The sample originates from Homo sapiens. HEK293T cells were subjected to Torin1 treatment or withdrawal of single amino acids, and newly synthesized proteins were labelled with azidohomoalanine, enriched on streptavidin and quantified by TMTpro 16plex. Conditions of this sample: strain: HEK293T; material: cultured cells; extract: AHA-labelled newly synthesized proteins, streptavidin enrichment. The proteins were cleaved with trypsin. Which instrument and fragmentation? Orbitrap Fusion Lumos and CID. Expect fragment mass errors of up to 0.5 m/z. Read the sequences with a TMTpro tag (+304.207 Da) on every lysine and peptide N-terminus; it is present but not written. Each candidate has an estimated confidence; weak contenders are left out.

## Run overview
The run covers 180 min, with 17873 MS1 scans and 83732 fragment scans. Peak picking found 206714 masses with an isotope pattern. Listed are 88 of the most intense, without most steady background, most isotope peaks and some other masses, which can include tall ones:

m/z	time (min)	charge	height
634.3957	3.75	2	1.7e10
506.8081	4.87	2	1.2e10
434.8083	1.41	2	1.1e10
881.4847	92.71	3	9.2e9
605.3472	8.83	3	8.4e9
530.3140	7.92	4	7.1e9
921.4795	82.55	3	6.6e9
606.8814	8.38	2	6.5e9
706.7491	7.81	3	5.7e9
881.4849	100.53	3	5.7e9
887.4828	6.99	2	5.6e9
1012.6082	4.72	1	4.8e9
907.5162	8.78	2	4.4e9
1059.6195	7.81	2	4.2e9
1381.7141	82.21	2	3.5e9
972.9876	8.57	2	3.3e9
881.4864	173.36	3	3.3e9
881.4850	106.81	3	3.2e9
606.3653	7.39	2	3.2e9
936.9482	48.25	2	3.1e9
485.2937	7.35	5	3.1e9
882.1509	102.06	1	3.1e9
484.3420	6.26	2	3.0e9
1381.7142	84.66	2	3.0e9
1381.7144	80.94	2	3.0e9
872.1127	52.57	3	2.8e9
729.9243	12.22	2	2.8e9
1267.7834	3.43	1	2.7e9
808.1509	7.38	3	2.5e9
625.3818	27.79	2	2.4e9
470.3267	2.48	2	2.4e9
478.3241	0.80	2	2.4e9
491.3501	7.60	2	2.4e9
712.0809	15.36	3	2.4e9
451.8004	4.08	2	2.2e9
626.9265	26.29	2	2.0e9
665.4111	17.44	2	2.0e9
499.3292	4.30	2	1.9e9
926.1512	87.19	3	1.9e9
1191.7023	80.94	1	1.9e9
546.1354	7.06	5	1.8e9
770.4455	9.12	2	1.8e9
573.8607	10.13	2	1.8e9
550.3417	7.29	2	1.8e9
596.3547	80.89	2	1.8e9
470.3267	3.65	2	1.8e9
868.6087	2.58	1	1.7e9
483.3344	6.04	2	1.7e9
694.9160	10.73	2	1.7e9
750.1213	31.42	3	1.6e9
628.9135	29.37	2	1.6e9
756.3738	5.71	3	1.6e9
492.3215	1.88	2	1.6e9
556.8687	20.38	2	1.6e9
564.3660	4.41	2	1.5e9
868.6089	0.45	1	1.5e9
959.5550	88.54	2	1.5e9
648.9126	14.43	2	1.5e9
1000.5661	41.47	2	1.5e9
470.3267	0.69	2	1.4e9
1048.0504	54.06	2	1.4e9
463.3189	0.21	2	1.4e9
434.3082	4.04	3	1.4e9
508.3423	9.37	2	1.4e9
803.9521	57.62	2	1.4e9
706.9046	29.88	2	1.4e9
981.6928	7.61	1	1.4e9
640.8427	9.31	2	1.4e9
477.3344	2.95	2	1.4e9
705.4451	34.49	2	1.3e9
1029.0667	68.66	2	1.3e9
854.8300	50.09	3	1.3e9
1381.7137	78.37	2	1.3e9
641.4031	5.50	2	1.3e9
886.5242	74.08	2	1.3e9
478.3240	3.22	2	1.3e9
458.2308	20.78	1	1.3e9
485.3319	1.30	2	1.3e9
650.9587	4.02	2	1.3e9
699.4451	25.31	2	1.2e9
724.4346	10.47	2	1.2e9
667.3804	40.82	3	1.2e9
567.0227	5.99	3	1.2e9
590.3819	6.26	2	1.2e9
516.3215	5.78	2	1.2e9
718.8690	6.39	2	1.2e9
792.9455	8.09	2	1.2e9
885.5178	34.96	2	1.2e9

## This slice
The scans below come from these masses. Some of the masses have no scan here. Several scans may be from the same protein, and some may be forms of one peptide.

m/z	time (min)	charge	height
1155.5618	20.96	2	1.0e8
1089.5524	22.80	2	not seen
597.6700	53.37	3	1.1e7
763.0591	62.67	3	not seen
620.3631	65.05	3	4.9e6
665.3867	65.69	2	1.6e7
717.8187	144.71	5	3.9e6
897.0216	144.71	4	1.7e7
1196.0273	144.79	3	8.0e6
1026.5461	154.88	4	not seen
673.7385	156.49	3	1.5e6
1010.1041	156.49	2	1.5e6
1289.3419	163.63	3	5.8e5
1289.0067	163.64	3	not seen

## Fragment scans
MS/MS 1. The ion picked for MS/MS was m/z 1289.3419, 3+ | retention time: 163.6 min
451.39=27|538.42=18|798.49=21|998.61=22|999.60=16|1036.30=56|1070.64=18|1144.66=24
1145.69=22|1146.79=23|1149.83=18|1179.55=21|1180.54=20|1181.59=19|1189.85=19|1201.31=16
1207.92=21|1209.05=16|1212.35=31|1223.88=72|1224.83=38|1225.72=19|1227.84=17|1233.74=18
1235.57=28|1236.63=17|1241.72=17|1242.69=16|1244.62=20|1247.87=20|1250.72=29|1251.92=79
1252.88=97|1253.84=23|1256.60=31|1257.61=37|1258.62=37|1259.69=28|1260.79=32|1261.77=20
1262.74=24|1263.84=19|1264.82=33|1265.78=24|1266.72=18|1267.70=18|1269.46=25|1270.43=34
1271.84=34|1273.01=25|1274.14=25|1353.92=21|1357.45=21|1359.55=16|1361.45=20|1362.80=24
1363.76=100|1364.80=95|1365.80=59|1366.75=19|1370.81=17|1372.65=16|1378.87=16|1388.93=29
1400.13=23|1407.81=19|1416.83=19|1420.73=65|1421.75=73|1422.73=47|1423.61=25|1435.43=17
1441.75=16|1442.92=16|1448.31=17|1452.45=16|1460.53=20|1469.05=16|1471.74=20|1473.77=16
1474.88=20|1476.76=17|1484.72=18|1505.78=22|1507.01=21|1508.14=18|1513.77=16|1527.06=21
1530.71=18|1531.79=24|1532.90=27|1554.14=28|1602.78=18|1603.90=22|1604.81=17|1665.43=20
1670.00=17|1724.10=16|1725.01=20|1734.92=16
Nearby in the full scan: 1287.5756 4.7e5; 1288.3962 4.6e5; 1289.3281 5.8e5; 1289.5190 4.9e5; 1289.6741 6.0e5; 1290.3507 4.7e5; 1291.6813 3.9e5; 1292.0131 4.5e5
Matches:
* TAIAMGMAQALGPDTPFTAIAGSEIFSLEMSK selected as M+1, high
From: RuvB-like 2 (RUVBL2, Q9Y230)
Annotated peaks: 1363.76 is b11, 1364.80 is b11 M+1, 1251.92 is y21^2+, 1420.73 is b12, 1250.72 is b10, 1532.90 is y11 M+1, 451.39 is y1, 1531.79 is y11, 998.61 is y6, 1179.55 is b9, 798.49 is y4, 1474.88 is y10, 1407.81 is y24^2+, 538.42 is y2, 1602.78 is y12 or y28^2+, 1241.72 is y8-NH3, 1513.77 is y11-H2O, 999.60 is y6 M+1, 1242.69 is y8-NH3 M+1

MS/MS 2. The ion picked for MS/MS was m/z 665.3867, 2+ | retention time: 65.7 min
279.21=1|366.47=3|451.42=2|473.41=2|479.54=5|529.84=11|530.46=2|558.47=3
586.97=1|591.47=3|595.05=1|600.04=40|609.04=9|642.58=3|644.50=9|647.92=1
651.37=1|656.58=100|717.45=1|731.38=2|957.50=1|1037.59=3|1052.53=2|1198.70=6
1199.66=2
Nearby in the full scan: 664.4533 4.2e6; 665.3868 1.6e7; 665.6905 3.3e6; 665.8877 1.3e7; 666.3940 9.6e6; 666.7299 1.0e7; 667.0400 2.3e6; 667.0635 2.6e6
Matches: unknown

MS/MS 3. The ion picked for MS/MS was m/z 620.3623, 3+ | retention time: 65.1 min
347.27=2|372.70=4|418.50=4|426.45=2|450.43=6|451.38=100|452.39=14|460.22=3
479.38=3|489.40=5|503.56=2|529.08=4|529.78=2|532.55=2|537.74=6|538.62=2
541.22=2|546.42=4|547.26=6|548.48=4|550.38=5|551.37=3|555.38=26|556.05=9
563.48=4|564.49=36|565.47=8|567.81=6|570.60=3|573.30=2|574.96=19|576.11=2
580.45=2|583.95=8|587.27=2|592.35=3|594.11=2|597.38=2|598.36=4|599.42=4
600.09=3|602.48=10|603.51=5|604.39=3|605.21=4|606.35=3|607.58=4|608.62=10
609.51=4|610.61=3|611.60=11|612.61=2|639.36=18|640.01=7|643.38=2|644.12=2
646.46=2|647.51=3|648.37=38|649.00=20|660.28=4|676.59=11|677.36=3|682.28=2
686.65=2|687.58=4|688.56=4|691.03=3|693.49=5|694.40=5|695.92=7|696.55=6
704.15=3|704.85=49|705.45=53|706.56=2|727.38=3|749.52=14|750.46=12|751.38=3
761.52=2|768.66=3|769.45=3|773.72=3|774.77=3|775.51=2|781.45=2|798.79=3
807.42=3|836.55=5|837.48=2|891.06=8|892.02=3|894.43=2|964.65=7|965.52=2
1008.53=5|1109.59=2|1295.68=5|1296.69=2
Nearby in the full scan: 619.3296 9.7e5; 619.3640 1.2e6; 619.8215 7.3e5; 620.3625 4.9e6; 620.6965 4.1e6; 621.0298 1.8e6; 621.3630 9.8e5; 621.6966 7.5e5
Matches:
* LALFSGDTGEIK, very high
From: RuvB-like 2 (RUVBL2, Q9Y230)
Annotated peaks: 451.38 is y1, 704.85 is b11^2+, 648.37 is b10^2+, 564.49 is y2, 555.38 is b8^2+, 574.96 is b9-H2O^2+, 639.36 is b10-H2O^2+, 452.39 is y1 M+1, 749.52 is b4, 602.48 is b3, 556.05 is y8^2+, 583.95 is b9^2+, 565.47 is y2 M+1, 836.55 is b5, 693.49 is y3, 603.51 is b3 M+1, 1295.68 is b10, 1008.53 is b7, 489.40 is b2, 1296.69 is b10 M+1, 837.48 is b5 M+1, 1109.59 is b8

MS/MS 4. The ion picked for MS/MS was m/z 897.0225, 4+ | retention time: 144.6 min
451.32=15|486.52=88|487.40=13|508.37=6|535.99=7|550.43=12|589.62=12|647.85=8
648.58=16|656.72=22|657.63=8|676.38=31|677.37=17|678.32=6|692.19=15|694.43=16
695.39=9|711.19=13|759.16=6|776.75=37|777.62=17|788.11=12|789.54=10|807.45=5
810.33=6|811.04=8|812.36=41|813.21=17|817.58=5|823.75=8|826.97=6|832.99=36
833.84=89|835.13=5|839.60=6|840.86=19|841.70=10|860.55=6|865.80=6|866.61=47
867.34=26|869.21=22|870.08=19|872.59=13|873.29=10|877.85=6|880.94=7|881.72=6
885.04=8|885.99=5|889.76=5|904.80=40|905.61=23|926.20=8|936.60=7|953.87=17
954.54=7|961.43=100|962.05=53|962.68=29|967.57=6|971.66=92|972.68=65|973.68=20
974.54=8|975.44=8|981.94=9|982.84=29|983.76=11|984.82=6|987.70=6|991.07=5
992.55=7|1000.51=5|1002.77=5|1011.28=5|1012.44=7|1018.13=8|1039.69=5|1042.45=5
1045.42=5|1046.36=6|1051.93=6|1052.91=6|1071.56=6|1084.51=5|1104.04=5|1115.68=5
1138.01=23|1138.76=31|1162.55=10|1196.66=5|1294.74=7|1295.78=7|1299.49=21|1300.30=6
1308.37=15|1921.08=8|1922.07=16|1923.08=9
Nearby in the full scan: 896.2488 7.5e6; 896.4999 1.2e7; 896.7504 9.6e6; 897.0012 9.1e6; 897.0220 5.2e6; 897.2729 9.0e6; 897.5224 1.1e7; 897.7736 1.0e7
Matches:
* GPPPSGIATLVSGIAGGAIPGQAPGSVPGPGLVK, high
From: Isoform 3 of Dynactin subunit 1 (DCTN1, Q14203-3)
Annotated peaks: 961.43 is b19^2+, 971.66 is y7, 486.52 is y7^2+, 972.68 is y7 M+1, 904.80 is b18^2+, 776.75 is b14^2+, 832.99 is y15^2+, 869.21 is b17^2+, 656.72 is y11^2+, 953.87 is y18^2+, 692.19 is y12^2+, 451.32 is y1, 550.43 is y2, 981.94 is y19^2+, 1921.08 is b19, 535.99 is y8^2+, 954.54 is y7-NH3, 1196.66 is y10-H2O, 889.76 is y16^2+, 817.58 is y5

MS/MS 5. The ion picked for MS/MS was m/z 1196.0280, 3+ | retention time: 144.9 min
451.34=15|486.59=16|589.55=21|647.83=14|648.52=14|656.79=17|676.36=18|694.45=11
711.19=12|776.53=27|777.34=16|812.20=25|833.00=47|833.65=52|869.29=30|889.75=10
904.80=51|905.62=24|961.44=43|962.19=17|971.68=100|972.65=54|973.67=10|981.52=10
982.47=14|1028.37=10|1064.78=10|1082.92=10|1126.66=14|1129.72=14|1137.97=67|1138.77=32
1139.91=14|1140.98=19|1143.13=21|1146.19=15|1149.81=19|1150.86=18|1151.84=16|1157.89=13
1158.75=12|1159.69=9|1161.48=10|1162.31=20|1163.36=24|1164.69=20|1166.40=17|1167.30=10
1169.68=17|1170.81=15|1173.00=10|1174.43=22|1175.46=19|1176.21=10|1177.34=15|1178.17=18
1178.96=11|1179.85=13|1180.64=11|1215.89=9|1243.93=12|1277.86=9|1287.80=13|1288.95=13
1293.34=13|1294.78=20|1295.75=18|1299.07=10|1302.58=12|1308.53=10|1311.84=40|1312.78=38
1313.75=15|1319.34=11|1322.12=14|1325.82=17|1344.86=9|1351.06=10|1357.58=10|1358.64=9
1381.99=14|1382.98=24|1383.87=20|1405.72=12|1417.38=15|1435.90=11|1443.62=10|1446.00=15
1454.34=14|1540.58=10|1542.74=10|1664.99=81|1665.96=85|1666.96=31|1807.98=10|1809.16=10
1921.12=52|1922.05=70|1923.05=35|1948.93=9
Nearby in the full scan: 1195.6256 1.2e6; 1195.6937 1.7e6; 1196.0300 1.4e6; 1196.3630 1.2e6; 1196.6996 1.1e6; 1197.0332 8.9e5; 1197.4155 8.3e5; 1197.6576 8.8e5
Matches:
* GPPPSGIATLVSGIAGGAIPGQAPGSVPGPGLVK selected as M+1, high
From: Isoform 3 of Dynactin subunit 1 (DCTN1, Q14203-3)
Annotated peaks: 971.68 is y7, 1665.96 is y15 M+1, 1664.99 is y15, 1922.05 is b19 M+1, 1137.97 is b23^2+, 972.65 is y7 M+1, 1921.12 is b19, 904.80 is b18^2+, 833.00 is y15^2+, 961.44 is b19^2+, 1311.84 is y11, 1312.78 is y11 M+1, 869.29 is b17^2+, 1382.98 is y12, 1294.78 is b11, 1383.87 is y12 M+1, 1295.75 is b11 M+1, 486.59 is y7^2+, 1177.34 is b24-H2O^2+, 451.34 is y1, 1146.19 is y23^2+, 1157.89 is y9, 1158.75 is y9 M+1, 981.52 is b8, 1807.98 is b18, 1809.16 is b18 M+1, 889.75 is y16^2+

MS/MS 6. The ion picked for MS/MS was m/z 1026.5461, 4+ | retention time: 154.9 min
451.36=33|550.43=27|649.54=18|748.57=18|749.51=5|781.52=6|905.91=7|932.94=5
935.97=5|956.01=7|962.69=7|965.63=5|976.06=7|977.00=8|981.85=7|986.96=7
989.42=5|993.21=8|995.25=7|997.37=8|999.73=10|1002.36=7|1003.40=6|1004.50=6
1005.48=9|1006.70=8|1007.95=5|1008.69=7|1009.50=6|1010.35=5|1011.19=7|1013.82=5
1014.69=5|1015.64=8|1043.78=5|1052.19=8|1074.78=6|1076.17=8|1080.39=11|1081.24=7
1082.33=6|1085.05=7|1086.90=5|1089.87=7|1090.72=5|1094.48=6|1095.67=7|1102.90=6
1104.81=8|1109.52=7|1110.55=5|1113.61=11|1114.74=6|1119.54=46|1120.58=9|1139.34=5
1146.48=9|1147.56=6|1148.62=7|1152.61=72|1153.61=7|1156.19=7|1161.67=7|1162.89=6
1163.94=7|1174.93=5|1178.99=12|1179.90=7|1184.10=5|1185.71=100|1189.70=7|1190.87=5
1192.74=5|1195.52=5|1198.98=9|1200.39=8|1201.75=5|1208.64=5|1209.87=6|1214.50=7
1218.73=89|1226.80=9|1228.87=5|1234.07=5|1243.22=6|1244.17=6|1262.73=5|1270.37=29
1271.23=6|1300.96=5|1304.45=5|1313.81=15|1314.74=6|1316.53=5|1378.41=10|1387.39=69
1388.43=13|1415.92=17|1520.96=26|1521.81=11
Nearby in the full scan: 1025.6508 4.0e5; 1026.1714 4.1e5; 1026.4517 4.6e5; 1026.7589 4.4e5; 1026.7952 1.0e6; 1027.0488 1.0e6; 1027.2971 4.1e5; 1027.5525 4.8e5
Matches:
* LFVGGLNFNTDEQALEDHFSSFGPISEVVVVK, very high
From: RNA-binding protein 3 (RBM3, P98179)
Annotated peaks: 1152.61 is b8, 1387.39 is b22^2+, 451.36 is y1, 1270.37 is b20^2+, 550.43 is y2, 1520.96 is b25^2+, 649.54 is y3, 748.57 is y4, 1415.92 is b23^2+, 1313.81 is b21^2+ or y10-NH3, 1378.41 is b22-H2O^2+, 1226.80 is b19^2+, 1153.61 is b8 M+1, 749.51 is y4 M+1

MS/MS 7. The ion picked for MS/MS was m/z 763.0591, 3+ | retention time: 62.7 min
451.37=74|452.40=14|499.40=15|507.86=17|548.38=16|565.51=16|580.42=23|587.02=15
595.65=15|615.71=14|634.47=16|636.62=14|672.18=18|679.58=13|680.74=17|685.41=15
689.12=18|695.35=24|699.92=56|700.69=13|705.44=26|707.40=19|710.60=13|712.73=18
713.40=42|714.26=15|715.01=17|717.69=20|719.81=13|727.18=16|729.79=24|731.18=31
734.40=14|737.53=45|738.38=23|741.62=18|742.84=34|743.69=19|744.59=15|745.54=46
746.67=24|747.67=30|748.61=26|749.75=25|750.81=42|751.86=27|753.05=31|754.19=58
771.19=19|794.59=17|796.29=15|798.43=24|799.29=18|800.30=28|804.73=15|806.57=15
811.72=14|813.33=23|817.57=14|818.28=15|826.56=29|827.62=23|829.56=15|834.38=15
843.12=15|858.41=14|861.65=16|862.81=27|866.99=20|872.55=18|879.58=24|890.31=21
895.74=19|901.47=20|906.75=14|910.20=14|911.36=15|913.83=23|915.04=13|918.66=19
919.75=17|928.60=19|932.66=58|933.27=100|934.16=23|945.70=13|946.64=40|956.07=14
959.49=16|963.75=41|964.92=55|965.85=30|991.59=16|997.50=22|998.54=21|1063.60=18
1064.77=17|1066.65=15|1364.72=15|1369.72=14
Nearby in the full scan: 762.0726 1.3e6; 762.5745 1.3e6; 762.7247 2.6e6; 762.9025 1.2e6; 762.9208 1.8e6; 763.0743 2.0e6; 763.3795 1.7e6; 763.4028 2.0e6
Matches:
* GFGFITFTN[+0.9840]PEHASVAMR, moderate
From: RNA-binding protein 3 (RBM3, P98179), if the peptide is right
Annotated peaks: 713.40 is b4, 963.75 is y17^2+, 731.18 is y13^2+, 826.56 is b5, 695.35 is b4-H2O, 997.50 is y9, 680.74 is y12^2+, 861.65 is y15^2+, 634.47 is y6, 991.59 is b16^2+, 714.26 is b4 M+1, 499.40 is y9^2+, 956.07 is b15^2+, 906.75 is b14^2+

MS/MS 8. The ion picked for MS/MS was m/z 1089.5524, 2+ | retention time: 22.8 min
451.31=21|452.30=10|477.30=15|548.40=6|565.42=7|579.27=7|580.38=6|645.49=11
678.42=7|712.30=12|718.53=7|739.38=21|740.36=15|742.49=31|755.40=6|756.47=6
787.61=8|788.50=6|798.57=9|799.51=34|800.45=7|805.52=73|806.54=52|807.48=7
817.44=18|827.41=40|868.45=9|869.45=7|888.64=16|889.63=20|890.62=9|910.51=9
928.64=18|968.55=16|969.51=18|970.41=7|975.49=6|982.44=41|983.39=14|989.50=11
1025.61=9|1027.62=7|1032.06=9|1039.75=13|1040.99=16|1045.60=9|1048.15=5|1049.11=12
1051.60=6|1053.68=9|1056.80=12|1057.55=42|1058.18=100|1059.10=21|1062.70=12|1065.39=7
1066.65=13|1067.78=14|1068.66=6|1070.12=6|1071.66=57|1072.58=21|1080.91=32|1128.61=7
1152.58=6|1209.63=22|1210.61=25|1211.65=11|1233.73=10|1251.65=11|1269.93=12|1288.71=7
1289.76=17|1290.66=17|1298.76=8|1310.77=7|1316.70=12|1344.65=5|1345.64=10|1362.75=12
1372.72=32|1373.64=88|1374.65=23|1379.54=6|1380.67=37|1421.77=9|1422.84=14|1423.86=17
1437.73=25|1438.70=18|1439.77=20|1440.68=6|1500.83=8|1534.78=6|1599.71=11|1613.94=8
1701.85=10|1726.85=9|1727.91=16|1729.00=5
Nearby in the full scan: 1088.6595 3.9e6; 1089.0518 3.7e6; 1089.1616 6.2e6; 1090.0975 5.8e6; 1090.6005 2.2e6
Matches: no reliable match

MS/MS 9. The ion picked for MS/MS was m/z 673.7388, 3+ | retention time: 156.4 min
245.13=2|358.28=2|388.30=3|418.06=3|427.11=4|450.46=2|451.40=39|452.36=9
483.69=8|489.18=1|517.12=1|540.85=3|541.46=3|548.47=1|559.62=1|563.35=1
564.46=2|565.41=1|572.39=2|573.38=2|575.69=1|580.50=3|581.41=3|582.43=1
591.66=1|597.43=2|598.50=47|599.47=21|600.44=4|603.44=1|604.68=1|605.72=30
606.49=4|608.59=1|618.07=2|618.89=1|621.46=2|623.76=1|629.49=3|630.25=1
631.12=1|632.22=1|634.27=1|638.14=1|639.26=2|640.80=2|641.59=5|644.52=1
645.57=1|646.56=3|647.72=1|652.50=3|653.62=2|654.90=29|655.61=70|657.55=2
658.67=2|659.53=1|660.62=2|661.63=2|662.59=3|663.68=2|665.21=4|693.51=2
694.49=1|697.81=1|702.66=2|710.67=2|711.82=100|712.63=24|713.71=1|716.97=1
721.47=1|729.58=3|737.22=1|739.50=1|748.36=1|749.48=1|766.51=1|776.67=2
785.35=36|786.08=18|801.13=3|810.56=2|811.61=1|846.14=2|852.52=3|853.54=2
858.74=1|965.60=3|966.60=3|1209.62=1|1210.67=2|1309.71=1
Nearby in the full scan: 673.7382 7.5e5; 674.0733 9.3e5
Matches:
* ALYSILDEVIFK, very high
From: IQ calmodulin-binding motif-containing protein 1 (IQCB1, Q15051)
Annotated peaks: 711.82 is b10^2+ or y3, 598.50 is y2, 451.40 is y1, 785.35 is b11^2+, 605.72 is b8^2+, 654.90 is b9^2+, 599.47 is y2 M+1, 452.36 is y1 M+1, 965.60 is b6, 540.85 is b7^2+, 580.50 is y2-H2O, 852.52 is b5, 652.50 is b3, 693.51 is y3-H2O, 810.56 is y4, 811.61 is y4 M+1

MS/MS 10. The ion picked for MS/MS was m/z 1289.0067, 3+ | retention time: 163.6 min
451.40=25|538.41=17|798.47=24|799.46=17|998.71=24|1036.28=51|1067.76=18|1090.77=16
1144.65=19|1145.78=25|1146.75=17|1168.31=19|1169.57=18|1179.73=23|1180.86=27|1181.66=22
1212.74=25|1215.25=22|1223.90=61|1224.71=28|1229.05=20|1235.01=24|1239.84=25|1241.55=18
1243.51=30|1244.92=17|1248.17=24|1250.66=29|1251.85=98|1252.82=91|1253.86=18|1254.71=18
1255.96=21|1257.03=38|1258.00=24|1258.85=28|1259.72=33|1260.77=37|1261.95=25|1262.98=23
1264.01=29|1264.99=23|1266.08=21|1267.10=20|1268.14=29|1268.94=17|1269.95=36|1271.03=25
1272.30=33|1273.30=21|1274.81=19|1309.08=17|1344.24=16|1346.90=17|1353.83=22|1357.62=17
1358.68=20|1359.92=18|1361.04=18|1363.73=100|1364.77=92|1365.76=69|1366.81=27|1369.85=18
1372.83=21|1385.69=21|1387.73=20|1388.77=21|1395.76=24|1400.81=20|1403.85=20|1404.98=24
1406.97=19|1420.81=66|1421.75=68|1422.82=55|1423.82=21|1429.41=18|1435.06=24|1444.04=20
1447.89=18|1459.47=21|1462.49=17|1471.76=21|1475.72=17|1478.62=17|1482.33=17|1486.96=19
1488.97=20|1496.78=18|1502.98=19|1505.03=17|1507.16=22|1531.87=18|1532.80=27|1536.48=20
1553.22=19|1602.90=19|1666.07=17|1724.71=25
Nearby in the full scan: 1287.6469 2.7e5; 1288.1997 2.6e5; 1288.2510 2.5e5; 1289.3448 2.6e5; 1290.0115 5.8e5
Matches:
* TAIAMGMAQALGPDTPFTAIAGSEIFSLEMSK, high
From: RuvB-like 2 (RUVBL2, Q9Y230)
Annotated peaks: 1363.73 is b11, 1251.85 is y21^2+, 1364.77 is b11 M+1, 1421.75 is b12 M+1, 1420.81 is b12, 1250.66 is b10, 1258.85 is y8, 1145.78 is y7, 1239.84 is b23^2+, 451.40 is y1, 798.47 is y4, 998.71 is y6, 1179.73 is b9, 1388.77 is y9 M+1, 1387.73 is y9, 1602.90 is y12 or y28^2+, 1531.87 is y11, 1146.75 is y7 M+1, 538.41 is y2

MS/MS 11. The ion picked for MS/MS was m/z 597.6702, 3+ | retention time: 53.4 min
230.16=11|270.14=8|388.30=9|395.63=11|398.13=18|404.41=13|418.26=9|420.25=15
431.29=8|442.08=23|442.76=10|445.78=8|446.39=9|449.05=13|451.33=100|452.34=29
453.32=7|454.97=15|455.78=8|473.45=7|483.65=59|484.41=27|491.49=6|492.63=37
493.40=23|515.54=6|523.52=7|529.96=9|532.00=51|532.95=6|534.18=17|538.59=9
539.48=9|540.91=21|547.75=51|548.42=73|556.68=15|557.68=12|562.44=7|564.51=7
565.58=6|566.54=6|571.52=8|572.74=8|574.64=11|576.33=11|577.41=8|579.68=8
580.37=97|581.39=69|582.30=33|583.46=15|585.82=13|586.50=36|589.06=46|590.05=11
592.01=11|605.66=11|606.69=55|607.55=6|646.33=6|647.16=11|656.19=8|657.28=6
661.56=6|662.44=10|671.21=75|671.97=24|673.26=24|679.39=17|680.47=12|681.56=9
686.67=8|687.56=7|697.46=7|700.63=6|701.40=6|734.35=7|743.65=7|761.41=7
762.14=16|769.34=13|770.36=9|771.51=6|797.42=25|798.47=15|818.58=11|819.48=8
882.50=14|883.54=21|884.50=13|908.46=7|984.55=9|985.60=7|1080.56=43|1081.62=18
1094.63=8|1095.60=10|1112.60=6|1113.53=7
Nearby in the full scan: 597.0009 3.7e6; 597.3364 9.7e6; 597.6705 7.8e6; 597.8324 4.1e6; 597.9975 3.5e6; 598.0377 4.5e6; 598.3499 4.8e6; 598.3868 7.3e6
Matches:
* WDYLTQVEK selected as M+1, high
* YPVMLTAMEK, very low
From: Calcyclin-binding protein (CACYBP, Q9HB71)
Annotated peaks (first sequence): 451.33 is y1, 580.37 is y2, 492.63 is b5^2+, 452.34 is y1 M+1, 442.08 is b4^2+, 679.39 is y3, 556.68 is b6^2+, 454.97 is y5^2+, 882.50 is b4, 404.41 is y4^2+, 769.34 is b3, 662.44 is y3-NH3, 562.44 is y2-H2O, 908.46 is y5, 491.49 is b1

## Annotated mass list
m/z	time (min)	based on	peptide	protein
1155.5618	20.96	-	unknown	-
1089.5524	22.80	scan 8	unknown	-
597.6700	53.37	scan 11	WDYLTQVEK selected as M+1	CACYBP
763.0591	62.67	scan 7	GFGFITFTN[+0.9840]PEHASVAMR (uncertain)	RBM3, if the peptide is right
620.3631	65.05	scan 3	LALFSGDTGEIK	RUVBL2
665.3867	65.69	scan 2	unknown	-
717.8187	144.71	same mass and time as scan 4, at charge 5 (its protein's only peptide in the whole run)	GPPPSGIATLVSGIAGGAIPGQAPGSVPGPGLVK	DCTN1 (rests on one peptide)
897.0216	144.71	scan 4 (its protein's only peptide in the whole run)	GPPPSGIATLVSGIAGGAIPGQAPGSVPGPGLVK	DCTN1 (rests on one peptide)
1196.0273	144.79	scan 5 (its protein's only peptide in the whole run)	GPPPSGIATLVSGIAGGAIPGQAPGSVPGPGLVK selected as M+1	DCTN1 (rests on one peptide)
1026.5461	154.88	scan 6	LFVGGLNFNTDEQALEDHFSSFGPISEVVVVK	RBM3
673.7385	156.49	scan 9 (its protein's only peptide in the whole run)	ALYSILDEVIFK	IQCB1 (rests on one peptide)
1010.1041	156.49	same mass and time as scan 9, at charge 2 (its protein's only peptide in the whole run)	ALYSILDEVIFK	IQCB1 (rests on one peptide)
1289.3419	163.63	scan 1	TAIAMGMAQALGPDTPFTAIAGSEIFSLEMSK selected as M+1	RUVBL2
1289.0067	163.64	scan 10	TAIAMGMAQALGPDTPFTAIAGSEIFSLEMSK	RUVBL2

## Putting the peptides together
- Scans 1, 3 and 10: 2 peptides of RuvB-like 2 (RUVBL2, Q9Y230). These scans cover residues 84-115 and 258-269 of its 463 residues.